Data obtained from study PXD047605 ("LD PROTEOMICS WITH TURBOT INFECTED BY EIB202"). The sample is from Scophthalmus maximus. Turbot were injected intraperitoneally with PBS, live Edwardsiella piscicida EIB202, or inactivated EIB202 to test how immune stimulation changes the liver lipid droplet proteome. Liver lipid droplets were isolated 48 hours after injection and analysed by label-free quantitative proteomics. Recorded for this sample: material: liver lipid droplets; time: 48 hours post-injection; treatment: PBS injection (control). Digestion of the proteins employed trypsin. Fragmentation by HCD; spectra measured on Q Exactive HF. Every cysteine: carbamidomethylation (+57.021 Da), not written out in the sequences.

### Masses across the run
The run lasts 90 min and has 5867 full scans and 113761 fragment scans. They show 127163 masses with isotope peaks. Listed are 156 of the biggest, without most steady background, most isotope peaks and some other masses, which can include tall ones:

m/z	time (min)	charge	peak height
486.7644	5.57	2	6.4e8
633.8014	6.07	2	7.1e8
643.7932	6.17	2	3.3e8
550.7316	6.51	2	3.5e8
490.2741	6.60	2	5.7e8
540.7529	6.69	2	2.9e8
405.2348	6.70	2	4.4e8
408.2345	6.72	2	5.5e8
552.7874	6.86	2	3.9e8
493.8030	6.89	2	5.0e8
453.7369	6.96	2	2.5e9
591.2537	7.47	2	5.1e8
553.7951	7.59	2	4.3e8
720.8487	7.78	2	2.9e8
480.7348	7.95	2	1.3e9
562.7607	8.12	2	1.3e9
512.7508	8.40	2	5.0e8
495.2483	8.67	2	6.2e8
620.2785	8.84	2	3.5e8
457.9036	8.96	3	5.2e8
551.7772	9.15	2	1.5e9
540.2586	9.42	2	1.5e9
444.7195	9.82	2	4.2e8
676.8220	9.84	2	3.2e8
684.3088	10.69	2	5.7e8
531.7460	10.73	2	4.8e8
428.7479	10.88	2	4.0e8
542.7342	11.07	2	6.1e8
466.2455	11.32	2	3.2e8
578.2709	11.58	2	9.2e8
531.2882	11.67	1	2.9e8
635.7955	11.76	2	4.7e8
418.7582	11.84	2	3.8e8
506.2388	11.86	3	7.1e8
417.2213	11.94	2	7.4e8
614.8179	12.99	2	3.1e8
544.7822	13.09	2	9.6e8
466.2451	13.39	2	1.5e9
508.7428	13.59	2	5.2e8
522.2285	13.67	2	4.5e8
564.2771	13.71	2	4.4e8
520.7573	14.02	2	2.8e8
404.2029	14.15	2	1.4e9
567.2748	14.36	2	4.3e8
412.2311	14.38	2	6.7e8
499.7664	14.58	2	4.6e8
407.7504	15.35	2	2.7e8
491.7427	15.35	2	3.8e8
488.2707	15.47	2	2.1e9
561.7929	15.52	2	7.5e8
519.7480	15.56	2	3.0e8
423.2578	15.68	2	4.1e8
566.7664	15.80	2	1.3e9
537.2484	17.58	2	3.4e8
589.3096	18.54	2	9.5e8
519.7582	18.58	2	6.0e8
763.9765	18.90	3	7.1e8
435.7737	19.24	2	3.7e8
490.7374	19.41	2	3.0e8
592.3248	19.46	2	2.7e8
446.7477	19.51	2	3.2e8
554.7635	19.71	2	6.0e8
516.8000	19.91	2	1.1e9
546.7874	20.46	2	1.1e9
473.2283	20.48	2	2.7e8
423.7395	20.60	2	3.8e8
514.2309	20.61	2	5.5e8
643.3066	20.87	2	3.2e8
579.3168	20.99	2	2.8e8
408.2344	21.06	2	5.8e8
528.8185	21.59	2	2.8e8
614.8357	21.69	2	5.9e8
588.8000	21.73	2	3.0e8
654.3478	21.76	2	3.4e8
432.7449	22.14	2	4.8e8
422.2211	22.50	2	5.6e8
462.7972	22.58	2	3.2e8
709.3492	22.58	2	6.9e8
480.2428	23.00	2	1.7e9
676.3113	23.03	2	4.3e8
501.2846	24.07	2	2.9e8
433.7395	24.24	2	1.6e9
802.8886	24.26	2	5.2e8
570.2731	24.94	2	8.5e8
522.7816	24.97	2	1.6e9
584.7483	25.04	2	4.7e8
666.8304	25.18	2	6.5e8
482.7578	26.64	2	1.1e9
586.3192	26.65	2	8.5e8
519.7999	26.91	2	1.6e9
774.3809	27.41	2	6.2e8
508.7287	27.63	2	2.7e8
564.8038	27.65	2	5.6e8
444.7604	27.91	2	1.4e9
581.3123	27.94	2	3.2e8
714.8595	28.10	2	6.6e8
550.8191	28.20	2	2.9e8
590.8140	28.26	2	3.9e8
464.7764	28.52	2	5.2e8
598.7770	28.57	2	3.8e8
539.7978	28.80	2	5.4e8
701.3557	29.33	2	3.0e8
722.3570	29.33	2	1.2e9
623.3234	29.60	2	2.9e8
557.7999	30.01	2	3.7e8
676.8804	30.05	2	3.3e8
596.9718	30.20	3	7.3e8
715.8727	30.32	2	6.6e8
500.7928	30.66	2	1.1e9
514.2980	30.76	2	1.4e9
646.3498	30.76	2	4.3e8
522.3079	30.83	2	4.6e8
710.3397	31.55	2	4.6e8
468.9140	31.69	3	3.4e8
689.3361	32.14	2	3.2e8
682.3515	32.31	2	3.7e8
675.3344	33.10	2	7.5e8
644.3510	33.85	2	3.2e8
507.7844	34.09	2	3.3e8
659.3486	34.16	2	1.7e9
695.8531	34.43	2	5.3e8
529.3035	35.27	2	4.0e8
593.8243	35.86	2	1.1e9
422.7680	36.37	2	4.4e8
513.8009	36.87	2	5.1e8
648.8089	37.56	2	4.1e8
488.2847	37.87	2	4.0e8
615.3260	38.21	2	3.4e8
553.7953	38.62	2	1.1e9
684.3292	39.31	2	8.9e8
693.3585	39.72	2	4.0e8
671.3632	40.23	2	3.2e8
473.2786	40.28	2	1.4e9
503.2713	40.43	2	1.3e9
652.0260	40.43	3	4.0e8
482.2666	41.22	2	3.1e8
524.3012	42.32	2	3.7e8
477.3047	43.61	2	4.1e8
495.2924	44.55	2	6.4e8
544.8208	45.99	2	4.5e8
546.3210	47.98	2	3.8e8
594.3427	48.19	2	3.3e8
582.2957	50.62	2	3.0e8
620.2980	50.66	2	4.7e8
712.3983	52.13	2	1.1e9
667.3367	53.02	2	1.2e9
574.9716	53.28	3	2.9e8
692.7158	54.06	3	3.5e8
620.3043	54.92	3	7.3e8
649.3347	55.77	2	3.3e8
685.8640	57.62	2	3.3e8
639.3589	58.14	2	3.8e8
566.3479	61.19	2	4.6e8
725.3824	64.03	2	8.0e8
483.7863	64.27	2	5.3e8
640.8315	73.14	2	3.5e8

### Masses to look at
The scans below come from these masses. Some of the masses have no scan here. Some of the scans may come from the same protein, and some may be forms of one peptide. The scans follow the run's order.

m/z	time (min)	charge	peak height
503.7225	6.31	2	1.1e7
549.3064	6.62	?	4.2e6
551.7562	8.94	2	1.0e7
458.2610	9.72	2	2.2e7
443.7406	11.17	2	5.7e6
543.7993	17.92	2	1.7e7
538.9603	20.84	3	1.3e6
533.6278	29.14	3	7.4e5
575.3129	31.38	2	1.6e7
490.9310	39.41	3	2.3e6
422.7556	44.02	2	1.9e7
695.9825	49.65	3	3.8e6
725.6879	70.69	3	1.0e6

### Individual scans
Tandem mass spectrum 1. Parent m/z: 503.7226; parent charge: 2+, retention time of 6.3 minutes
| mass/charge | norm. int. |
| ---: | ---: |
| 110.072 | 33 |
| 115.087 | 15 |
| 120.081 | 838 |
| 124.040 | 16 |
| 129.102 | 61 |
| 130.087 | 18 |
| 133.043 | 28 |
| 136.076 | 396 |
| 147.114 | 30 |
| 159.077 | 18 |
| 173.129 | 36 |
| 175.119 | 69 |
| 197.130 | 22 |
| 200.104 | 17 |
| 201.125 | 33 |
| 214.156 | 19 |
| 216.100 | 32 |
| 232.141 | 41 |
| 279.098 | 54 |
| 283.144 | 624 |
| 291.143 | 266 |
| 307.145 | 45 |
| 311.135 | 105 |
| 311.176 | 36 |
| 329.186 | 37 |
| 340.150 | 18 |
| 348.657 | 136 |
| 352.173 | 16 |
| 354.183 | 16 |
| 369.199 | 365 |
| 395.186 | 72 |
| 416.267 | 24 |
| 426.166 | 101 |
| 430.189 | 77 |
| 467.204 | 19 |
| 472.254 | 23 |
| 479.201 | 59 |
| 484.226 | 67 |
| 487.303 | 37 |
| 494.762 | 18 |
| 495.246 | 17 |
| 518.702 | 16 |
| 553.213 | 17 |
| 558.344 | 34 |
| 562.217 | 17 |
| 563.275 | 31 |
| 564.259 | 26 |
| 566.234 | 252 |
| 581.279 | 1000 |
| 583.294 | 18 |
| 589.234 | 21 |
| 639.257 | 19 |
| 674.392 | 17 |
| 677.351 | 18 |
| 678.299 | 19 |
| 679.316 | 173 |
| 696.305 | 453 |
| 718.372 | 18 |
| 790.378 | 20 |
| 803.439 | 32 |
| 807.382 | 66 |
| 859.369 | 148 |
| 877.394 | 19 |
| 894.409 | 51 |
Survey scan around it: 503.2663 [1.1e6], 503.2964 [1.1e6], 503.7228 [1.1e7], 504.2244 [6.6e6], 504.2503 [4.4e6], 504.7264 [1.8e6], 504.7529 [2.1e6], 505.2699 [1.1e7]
Candidate: FYDPDHGR
Conf.: 99%
Matched peaks:
110.072 Imm-H
120.081 Imm-F
136.076 Imm-Y
175.119 y1
232.141 y2
279.098 internal-YD
283.144 a2
291.143 y5^2
311.135 b2
348.657 y6^2
352.173 y3-NH3
369.199 y3
426.166 b3
430.189 y7^2
467.204 y4-NH3
484.226 y4
581.279 y5
678.299 y6-H2O
696.305 y6
859.369 y7
Probably co-isolated: LSQISGCSR/2 at m/z 504.25, with b2 201.125, y4 479.201, y5 566.234, y6 679.316, y7 807.382, y8 894.409

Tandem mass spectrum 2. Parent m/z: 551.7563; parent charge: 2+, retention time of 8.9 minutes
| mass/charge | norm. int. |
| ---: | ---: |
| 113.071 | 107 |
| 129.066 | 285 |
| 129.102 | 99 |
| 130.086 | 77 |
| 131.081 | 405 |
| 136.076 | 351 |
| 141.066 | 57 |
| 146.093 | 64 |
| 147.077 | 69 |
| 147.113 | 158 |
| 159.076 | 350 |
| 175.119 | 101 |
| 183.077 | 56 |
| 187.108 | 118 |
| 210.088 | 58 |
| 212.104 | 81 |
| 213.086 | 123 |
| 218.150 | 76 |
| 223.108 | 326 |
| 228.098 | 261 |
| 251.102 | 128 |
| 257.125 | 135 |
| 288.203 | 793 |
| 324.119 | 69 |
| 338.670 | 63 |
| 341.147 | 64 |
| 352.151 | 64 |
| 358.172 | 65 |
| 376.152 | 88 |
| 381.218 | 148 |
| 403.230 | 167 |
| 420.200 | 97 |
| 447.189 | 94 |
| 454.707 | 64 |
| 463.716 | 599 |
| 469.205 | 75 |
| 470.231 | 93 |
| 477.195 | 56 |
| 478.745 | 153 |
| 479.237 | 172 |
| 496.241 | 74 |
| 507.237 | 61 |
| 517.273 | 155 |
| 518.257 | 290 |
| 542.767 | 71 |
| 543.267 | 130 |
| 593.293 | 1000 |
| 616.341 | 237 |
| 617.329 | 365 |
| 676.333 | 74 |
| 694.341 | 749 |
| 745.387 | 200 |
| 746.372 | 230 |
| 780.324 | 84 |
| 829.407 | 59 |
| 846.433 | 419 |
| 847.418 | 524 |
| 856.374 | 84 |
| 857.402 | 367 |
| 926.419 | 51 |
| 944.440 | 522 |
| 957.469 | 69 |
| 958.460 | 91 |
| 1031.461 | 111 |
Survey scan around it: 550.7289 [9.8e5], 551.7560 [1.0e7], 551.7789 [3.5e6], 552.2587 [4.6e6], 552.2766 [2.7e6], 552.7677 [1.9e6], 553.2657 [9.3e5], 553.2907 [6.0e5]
Candidate: ASSYTPDYAK
Conf.: 99%
Matched peaks:
129.102 y1-H2O
130.086 y1-NH3
131.081 a2
136.076 Imm-Y
141.066 b2-H2O
147.113 y1
159.076 b2
213.086 internal-PD
218.150 y2
223.108 internal-SY-CO
228.098 b3-H2O
251.102 internal-SY
338.670 y6-H2O^2
352.151 internal-SYT
376.152 internal-PDY
381.218 y3
420.200 y7-H2O^2
447.189 internal-PDYA
463.716 y8-H2O^2
477.195 internal-YTPD
496.241 y4
507.237 y9-H2O^2
593.293 y5
676.333 y6-H2O
694.341 y6
857.402 y7
926.419 y8-H2O
944.440 y8
1031.461 y9
Probably co-isolated: GAQTEVNDLR/2 at m/z 551.78, with b2 129.066, y1 175.119, b3 257.125, y2 288.203, b4 358.172, y3 403.230, y4 517.273, y5 616.341, y6 745.387, y7 846.433

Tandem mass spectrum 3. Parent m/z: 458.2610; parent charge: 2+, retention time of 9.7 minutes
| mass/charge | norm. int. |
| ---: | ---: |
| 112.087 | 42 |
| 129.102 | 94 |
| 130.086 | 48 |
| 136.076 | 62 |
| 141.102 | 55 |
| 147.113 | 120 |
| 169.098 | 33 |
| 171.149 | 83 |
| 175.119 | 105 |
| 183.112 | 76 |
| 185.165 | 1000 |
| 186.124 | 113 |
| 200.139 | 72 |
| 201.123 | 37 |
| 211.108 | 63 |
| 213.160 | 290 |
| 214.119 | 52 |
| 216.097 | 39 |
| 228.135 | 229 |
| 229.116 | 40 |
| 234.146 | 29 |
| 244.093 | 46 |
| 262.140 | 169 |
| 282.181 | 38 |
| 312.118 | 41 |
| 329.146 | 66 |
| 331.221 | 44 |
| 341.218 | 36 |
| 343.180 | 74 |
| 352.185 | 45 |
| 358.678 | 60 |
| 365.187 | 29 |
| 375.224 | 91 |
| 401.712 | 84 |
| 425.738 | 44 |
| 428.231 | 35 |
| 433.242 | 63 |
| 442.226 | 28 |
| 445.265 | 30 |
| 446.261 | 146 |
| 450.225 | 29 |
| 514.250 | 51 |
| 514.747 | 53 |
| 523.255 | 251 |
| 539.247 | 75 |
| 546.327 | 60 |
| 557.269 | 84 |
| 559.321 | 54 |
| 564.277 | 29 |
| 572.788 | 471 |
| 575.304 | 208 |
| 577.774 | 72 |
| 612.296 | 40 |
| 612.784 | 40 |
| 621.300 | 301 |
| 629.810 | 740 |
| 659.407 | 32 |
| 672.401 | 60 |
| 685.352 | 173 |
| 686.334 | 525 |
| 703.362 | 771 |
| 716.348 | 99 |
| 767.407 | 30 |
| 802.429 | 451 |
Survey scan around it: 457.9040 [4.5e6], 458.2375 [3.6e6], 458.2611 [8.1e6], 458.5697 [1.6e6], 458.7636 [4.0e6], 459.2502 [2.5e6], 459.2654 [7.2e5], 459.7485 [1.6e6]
Candidate: IVQEALDK
Conf.: 99%
Matched peaks:
129.102 y1-H2O
130.086 y1-NH3
147.113 y1
185.165 a2
200.139 internal-VQ-CO
201.123 internal-LD-CO
213.160 b2
228.135 internal-VQ
229.116 internal-LD
262.140 y2
329.146 internal-QEA
341.218 b3
343.180 y6-H2O^2
352.185 y6^2
375.224 y3
446.261 y4
575.304 y5
685.352 y6-H2O
686.334 y6-NH3
703.362 y6
802.429 y7

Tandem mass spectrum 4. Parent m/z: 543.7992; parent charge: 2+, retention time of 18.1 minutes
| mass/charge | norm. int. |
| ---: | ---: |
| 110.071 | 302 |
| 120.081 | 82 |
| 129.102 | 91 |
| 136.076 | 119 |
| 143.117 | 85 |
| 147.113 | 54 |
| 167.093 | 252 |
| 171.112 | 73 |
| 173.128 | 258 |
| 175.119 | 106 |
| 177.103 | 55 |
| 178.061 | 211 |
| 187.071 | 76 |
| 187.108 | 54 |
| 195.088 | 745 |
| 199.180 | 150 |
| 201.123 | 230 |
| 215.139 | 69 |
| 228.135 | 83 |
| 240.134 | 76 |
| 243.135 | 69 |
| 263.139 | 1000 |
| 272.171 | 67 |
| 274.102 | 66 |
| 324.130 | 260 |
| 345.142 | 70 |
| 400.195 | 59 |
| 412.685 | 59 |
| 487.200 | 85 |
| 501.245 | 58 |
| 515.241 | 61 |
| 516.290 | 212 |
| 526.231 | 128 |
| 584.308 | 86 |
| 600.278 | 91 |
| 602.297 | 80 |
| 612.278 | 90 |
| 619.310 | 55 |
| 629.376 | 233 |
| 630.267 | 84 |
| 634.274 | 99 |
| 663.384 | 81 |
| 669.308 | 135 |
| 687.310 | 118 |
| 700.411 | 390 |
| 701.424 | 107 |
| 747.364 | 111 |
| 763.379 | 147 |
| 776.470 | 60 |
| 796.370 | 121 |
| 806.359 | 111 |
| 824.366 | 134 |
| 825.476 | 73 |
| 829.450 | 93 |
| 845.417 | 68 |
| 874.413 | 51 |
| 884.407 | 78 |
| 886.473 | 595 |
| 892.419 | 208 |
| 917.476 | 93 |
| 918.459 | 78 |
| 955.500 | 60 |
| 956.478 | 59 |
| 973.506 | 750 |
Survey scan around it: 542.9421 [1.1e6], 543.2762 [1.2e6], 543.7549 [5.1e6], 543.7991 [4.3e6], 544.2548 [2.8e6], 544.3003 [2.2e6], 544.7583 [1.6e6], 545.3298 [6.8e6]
Candidate: ISGEALNNIR
Conf.: 99%
Matched peaks:
173.128 a2
175.119 y1
201.123 b2
240.134 b3-H2O
274.102 internal-SGE
345.142 internal-SGEA
516.290 y4
629.376 y5
700.411 y6
829.450 y7
886.473 y8
955.500 y9-H2O
956.478 y9-NH3
973.506 y9

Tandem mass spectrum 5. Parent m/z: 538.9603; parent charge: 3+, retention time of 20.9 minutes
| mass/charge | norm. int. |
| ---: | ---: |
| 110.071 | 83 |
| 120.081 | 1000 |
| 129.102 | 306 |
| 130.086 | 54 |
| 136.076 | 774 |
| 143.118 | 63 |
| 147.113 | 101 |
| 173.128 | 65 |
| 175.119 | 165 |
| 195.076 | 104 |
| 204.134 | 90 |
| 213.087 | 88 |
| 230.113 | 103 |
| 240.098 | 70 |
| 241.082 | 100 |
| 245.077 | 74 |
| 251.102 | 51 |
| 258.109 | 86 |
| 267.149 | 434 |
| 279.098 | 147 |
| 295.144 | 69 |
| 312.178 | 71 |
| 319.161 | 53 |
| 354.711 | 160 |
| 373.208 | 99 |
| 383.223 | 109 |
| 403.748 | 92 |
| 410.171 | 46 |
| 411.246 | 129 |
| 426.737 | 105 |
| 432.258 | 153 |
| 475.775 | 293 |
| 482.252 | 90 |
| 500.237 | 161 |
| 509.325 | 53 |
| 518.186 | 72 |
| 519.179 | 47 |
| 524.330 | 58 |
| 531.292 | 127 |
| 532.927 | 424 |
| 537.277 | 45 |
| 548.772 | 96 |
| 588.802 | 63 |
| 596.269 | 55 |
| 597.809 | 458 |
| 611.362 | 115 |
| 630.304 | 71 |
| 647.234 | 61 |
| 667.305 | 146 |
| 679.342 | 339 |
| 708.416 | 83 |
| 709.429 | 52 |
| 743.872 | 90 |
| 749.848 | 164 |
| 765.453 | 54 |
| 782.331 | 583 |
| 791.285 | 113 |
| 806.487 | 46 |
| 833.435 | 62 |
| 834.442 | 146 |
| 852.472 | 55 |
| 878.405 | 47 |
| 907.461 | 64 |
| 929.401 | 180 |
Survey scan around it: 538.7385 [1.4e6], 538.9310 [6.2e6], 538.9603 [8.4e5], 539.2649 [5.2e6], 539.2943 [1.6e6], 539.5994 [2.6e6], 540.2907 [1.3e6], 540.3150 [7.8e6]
Candidate: KAQLHSFVM[Oxidation]ALPEK
Conf.: 45%
Matched peaks:
110.071 Imm-H
120.081 Imm-F
129.102 y1-H2O
130.086 y1-NH3
147.113 y1
373.208 y3
Probably co-isolated: FFDANYDGK/2 at m/z 538.74, with y2 204.134, b2 295.144, y3 319.161, b3 410.171, y5 596.269, y6 667.305, y7 782.331, y8 929.401

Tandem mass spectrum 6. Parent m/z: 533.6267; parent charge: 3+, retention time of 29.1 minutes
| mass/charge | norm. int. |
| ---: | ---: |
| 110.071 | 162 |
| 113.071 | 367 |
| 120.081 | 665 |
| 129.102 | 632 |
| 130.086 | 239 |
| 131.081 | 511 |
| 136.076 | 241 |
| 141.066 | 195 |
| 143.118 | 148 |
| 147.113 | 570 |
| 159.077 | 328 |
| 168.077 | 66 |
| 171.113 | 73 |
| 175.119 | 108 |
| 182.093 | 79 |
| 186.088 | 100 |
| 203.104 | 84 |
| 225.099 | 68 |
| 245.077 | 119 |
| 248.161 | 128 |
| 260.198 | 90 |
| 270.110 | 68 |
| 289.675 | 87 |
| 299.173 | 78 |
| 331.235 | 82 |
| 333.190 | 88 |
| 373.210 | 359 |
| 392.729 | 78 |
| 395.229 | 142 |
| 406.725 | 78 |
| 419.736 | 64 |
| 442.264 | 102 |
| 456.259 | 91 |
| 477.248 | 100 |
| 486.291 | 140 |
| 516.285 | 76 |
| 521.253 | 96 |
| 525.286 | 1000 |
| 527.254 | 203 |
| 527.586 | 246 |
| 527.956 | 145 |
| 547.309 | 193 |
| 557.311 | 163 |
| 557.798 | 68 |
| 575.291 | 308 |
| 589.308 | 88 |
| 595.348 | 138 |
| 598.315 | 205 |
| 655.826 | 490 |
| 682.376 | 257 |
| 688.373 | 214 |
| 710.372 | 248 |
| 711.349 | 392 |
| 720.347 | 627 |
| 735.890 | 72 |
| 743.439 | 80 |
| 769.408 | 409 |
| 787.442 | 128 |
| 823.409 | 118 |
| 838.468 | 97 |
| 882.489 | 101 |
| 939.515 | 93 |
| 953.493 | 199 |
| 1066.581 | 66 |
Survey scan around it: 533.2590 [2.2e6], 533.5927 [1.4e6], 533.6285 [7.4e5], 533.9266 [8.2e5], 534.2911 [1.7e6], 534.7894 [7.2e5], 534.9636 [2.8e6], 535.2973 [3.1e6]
Candidate: KAQLHSFVMALPEK
Conf.: 99%
Matched peaks:
110.071 Imm-H
120.081 Imm-F
129.102 y1-H2O
130.086 y1-NH3
147.113 y1
289.675 b5^2
333.190 b6^2
373.210 y3
406.725 b7^2
456.259 b8^2
486.291 y4
527.956 parent-NH3^3
688.373 y6
735.890 y13^2
787.442 y7
Probably co-isolated: QGLSSSIFTK/2 at m/z 534.29, with b2 186.088, y2 248.161, b3 299.173, y3 395.229, y5 595.348, y6 682.376, y7 769.408, y8 882.489, y9 939.515

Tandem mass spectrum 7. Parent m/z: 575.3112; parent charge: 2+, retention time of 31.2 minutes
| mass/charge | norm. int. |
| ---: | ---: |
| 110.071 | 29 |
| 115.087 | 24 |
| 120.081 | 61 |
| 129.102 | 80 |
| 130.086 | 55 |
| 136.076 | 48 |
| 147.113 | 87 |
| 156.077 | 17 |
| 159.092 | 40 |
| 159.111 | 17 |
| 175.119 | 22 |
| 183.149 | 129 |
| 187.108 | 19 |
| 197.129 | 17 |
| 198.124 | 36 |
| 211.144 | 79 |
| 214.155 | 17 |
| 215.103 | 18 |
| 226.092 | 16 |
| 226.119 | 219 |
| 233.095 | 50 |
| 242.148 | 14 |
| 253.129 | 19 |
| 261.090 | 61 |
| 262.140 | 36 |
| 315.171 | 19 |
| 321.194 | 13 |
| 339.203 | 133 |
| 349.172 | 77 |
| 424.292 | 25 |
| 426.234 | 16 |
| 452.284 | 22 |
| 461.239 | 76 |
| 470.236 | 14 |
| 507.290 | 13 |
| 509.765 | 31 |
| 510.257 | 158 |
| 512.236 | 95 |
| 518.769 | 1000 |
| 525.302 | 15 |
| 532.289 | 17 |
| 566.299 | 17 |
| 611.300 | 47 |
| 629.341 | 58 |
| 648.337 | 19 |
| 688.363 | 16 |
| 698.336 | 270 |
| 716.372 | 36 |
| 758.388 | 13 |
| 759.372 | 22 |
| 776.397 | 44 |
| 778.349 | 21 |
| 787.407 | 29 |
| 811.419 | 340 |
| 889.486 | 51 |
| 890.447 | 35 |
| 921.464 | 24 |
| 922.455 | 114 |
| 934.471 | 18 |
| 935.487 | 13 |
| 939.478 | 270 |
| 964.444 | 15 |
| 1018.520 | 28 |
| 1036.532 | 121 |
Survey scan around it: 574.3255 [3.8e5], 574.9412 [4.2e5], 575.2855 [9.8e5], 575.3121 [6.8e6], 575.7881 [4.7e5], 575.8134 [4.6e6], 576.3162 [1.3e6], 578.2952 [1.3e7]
Candidate: LPQISVYSDK
Conf.: 99%
Matched peaks:
129.102 y1-H2O
130.086 y1-NH3
136.076 Imm-Y
147.113 y1
159.111 internal-SV-CO
183.149 a2
187.108 internal-SV
198.124 internal-PQ-CO
211.144 b2
214.155 internal-QI-CO
226.119 internal-PQ
242.148 internal-QI
262.140 y2
321.194 b3-H2O
339.203 b3
349.172 y3
424.292 a4
426.234 internal-PQIS
452.284 b4
461.239 y8-H2O^2
509.765 y9-H2O^2
510.257 y9-NH3^2
512.236 y4
518.769 y9^2
525.302 internal-PQISV
611.300 y5
688.363 internal-PQISVY
698.336 y6
811.419 y7
921.464 y8-H2O
922.455 y8-NH3
939.478 y8
1018.520 y9-H2O
1036.532 y9
Probably co-isolated: VDFASPPYPR/2 at m/z 574.79, with y1 175.119, b2 215.103, y4 532.289, y5 629.341, y6 716.372, y7 787.407

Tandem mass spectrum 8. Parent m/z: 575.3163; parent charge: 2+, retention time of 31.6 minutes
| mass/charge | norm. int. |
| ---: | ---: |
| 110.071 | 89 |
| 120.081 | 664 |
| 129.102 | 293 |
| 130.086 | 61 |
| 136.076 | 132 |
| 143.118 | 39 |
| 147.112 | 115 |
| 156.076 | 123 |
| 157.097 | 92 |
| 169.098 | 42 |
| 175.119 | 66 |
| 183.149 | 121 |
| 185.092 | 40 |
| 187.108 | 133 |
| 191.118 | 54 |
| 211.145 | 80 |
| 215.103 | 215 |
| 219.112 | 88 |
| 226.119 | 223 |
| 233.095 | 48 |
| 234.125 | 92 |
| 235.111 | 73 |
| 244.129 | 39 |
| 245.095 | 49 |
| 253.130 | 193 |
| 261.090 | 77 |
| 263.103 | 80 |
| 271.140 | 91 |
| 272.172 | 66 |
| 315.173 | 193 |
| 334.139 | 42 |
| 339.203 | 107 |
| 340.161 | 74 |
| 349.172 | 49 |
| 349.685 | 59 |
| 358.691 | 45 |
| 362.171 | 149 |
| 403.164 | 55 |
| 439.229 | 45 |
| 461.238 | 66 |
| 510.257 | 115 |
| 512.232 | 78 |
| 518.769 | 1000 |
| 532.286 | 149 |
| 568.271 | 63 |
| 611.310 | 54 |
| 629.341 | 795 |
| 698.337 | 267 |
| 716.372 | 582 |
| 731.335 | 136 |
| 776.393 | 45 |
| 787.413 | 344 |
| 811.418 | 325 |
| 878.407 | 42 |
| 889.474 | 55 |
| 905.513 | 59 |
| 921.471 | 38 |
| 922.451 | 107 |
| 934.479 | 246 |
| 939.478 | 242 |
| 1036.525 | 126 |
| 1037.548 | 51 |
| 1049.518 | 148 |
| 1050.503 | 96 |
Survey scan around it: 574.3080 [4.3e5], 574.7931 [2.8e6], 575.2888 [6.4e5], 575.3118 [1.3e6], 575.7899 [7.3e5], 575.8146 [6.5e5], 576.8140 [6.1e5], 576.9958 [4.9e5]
Same precursor as scan 7 and at about the same time. The peaks in common include scan 7's y3, y4, y5, y6, y7, y8, y9 and y9^2.
Candidate: LPQISVYSDK
Conf.: 90%
Matched peaks:
129.102 y1-H2O
130.086 y1-NH3
136.076 Imm-Y
147.112 y1
183.149 a2
211.145 b2
244.129 y2-H2O
339.203 b3
349.172 y3
461.238 y8-H2O^2
510.257 y9-NH3^2
512.232 y4
518.769 y9^2
611.310 y5
698.337 y6
811.418 y7
921.471 y8-H2O
922.451 y8-NH3
939.478 y8
1036.525 y9
Probably co-isolated: VDFASPPYPR/2 at m/z 574.79, with y1 175.119, b2 215.103, y2 272.172, b3 362.171, y4 532.286, y5 629.341, y6 716.372, y7 787.413, y8 934.479

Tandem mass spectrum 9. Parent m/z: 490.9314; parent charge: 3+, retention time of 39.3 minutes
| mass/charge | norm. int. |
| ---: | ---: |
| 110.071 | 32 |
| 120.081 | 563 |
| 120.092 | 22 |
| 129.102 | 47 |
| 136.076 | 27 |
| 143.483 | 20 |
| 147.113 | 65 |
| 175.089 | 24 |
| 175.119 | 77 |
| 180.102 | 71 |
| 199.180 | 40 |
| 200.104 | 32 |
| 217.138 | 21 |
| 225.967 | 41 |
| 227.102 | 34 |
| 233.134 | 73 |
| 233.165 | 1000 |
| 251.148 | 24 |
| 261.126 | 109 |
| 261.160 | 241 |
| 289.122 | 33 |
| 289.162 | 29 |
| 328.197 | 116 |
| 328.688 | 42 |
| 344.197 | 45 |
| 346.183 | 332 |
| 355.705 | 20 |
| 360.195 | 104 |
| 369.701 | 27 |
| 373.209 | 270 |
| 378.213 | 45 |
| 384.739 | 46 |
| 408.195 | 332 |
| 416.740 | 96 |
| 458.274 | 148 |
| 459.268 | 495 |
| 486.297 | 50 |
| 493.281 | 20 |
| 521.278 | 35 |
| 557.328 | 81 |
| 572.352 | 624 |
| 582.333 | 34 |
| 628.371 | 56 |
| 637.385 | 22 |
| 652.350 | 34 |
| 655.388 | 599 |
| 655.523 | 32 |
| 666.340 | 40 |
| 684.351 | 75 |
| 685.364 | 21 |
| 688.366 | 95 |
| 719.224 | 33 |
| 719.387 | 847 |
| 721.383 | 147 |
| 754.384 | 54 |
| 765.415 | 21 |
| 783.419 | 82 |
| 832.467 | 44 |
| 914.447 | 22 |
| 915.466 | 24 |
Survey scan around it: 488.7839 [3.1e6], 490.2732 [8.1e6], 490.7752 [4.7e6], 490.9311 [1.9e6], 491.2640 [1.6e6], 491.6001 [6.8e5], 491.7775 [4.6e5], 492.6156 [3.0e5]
Compared with scan 6, this peptide measures about 128.09 Da lighter. The peaks in common include that scan's y1, y3, y4 and y6.
Candidate: AQLHSFVMALPEK
Conf.: 99%
Matched peaks:
110.071 Imm-H
120.081 Imm-F
129.102 y1-H2O
147.113 y1
200.104 b2
373.209 y3
486.297 y4
557.328 y5
666.340 b6-H2O
684.351 b6
688.366 y6
765.415 b7-H2O
783.419 b7
914.447 b8
Probably co-isolated: FIM[Oxidation]ILGNR/2 at m/z 490.27, with y1 175.119, b2 261.160, y2 289.162, y3 346.183, b3 408.195, y4 459.268, b4 521.278, y5 572.352, y6 719.387, y7 832.467

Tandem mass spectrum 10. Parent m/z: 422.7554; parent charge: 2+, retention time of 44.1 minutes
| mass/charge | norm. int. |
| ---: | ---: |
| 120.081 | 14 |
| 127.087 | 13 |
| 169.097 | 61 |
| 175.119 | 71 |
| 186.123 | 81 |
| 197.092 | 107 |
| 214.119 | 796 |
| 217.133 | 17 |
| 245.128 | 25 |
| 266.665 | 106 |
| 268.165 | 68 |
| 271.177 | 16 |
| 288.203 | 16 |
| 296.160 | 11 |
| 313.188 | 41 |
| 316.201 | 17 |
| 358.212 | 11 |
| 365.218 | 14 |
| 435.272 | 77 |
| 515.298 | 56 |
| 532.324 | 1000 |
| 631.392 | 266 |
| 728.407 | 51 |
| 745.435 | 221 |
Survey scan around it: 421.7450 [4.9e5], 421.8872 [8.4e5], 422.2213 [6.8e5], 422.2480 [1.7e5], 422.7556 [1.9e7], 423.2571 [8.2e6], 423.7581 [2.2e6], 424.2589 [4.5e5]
Candidate: VNVPFLR
Conf.: 99%
Matched peaks:
120.081 Imm-F
175.119 y1
186.123 a2
197.092 b2-NH3
214.119 b2
217.133 internal-PF-CO
245.128 internal-PF
266.665 y4^2
271.177 y2-NH3
288.203 y2
296.160 b3-NH3
313.188 b3
316.201 y5^2
358.212 internal-PFL
435.272 y3
515.298 y4-NH3
532.324 y4
631.392 y5
728.407 y6-NH3
745.435 y6

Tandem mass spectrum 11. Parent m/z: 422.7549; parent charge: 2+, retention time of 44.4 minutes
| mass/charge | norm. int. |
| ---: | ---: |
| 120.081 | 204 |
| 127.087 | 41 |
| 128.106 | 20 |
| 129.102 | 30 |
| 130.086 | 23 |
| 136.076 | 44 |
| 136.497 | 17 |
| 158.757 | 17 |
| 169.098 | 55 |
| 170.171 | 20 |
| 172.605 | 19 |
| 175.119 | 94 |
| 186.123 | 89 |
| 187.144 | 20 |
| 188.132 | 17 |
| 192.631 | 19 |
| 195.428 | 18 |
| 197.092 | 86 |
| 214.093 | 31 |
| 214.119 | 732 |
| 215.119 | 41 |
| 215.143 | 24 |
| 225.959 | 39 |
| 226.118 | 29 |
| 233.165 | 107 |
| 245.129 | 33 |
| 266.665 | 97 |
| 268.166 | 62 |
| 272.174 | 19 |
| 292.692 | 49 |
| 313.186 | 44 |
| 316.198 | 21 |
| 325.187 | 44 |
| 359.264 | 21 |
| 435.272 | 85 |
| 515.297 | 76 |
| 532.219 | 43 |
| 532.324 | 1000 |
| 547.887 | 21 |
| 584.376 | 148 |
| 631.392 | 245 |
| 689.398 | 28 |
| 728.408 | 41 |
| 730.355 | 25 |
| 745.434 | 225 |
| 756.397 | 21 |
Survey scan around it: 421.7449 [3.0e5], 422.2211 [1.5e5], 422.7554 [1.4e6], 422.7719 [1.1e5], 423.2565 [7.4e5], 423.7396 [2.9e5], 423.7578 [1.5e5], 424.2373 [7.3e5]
The same precursor as scan 10 and at about the same time. Recurring here: that scan's b3, y1, y3, y4, y4^2, y5, y5^2 and y6.
Candidate: VNVPFLR
Conf.: 98%
Matched peaks:
120.081 Imm-F
175.119 y1
186.123 a2
197.092 b2-NH3
214.119 b2
245.129 internal-PF
266.665 y4^2
313.186 b3
316.198 y5^2
435.272 y3
515.297 y4-NH3
532.324 y4
631.392 y5
728.408 y6-NH3
745.434 y6

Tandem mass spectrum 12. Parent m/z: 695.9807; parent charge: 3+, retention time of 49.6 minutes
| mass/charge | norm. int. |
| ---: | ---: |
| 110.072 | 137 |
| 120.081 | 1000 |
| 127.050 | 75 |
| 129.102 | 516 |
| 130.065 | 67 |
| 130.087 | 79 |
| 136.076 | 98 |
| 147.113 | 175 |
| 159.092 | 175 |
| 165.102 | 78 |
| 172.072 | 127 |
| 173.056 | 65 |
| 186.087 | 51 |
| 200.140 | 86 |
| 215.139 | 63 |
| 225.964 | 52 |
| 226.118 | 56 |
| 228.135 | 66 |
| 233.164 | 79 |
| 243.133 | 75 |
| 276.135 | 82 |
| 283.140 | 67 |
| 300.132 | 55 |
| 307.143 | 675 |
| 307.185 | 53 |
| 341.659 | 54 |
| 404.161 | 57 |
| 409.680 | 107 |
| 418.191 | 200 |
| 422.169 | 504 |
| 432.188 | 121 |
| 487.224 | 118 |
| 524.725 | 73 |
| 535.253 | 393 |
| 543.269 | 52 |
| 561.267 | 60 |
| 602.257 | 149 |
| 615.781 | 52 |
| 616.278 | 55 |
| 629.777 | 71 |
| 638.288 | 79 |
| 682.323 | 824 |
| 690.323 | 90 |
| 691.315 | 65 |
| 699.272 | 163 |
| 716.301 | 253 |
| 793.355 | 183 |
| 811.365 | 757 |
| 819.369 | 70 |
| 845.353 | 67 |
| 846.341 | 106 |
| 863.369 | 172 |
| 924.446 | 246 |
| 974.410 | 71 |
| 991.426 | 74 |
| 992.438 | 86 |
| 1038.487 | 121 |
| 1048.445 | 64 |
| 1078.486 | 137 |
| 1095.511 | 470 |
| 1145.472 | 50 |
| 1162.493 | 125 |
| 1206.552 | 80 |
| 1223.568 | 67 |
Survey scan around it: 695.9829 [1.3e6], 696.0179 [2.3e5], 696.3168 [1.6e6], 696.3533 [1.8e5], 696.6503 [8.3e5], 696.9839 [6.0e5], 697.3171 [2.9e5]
Candidate: GDKWDNFQGNLEFIDCK
Conf.: 99%
Matched peaks:
120.081 Imm-F
129.102 y1-H2O
130.087 y1-NH3
147.113 y1
159.092 Imm-W
172.072 internal-GN
173.056 b2
186.087 internal-QG
200.140 internal-NL-CO
215.139 internal-LE-CO
228.135 internal-NL
243.133 internal-LE
276.135 internal-FQ
283.140 b3-H2O
300.132 internal-QGN
307.143 y2
341.659 y5^2
404.161 y3-H2O
422.169 y3
432.188 b7^2
487.224 b4
524.725 b9^2
535.253 y4
602.257 b5
629.777 b11-NH3^2
638.288 b11^2
682.323 y5
699.272 b6-NH3
716.301 b6
793.355 y6-H2O
811.365 y6
845.353 b7-H2O
846.341 b7-NH3
863.369 b7
924.446 y7
974.410 b8-NH3
991.426 b8
992.438 b8 isotope
1038.487 y8
1048.445 b9
1078.486 y9-NH3
1095.511 y9
1145.472 b10-NH3
1162.493 b10
1206.552 y10-NH3
1223.568 y10

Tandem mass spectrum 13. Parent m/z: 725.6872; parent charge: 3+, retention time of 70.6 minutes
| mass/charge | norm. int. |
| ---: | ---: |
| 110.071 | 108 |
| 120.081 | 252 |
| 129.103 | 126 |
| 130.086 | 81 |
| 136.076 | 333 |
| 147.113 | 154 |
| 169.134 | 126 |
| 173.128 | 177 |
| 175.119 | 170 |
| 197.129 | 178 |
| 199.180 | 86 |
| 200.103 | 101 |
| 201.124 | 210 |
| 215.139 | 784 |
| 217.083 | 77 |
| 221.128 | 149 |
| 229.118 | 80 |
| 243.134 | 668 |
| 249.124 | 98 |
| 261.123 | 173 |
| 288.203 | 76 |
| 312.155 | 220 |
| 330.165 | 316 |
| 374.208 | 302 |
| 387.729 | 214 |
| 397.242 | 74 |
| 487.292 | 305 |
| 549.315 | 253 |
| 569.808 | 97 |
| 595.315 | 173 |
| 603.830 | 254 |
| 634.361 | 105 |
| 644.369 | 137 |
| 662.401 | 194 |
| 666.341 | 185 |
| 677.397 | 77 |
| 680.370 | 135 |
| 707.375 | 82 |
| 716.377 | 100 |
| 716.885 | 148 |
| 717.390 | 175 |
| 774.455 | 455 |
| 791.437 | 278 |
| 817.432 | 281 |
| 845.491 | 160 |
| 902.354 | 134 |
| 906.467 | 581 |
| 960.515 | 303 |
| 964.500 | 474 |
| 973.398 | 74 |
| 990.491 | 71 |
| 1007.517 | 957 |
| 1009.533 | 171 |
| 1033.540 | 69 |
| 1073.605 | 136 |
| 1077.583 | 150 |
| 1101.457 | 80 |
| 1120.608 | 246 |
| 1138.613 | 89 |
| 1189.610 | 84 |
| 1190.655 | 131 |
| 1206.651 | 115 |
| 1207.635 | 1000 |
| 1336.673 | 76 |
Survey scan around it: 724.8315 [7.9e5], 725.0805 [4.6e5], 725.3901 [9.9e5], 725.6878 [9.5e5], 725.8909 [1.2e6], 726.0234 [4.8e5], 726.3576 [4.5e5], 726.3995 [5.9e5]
Candidate: TFVDM[Oxidation]YEAQLDAPFQAALK as its M+1 isotope
Conf.: 99%
Matched peaks:
120.081 Imm-F
129.103 y1-H2O
130.086 y1-NH3
136.076 Imm-Y
147.113 y1
221.128 a2
249.124 b2
387.729 y7^2
677.397 y6
774.455 y7
845.491 y8
902.354 b7
960.515 y9
973.398 b8
1073.605 y10
1101.457 b9

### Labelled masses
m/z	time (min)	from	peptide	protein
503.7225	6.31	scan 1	FYDPDHGR	Bile salt export pump (A0A2U9AV86)
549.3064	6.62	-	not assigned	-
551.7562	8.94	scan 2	ASSYTPDYAK	Bile salt export pump (A0A2U9AV86)
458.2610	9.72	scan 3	IVQEALDK	Bile salt export pump (A0A2U9AV86)
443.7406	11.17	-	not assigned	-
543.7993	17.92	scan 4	ISGEALNNIR	Bile salt export pump (A0A2U9AV86)
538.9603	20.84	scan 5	KAQLHSFVM[Oxidation]ALPEK (only a guess)	Bile salt export pump (A0A2U9AV86), if the peptide is right
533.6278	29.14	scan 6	KAQLHSFVMALPEK	Bile salt export pump (A0A2U9AV86)
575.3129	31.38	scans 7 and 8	LPQISVYSDK	Bile salt export pump (A0A2U9AV86)
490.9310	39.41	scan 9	AQLHSFVMALPEK	Bile salt export pump (A0A2U9AV86)
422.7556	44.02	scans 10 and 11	VNVPFLR	Bile salt export pump (A0A2U9AV86)
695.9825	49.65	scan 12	GDKWDNFQGNLEFIDCK	Bile salt export pump (A0A2U9AV86)
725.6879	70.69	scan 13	TFVDM[Oxidation]YEAQLDAPFQAALK as its M+1 isotope	Bile salt export pump (A0A2U9AV86)

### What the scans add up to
- Scans 1, 2, 3, 4, 6, 7, 8, 9, 10, 11, 12 and 13: 10 peptides of Bile salt export pump (LOC118310594, A0A2U9AV86). These scans cover residues 975-984, 994-1012, 1070-1079, 1094-1120, 1165-1172, 1183-1189, 1230-1243 and 1292-1299 of its 1357 residues. Scan 5 may belong here too.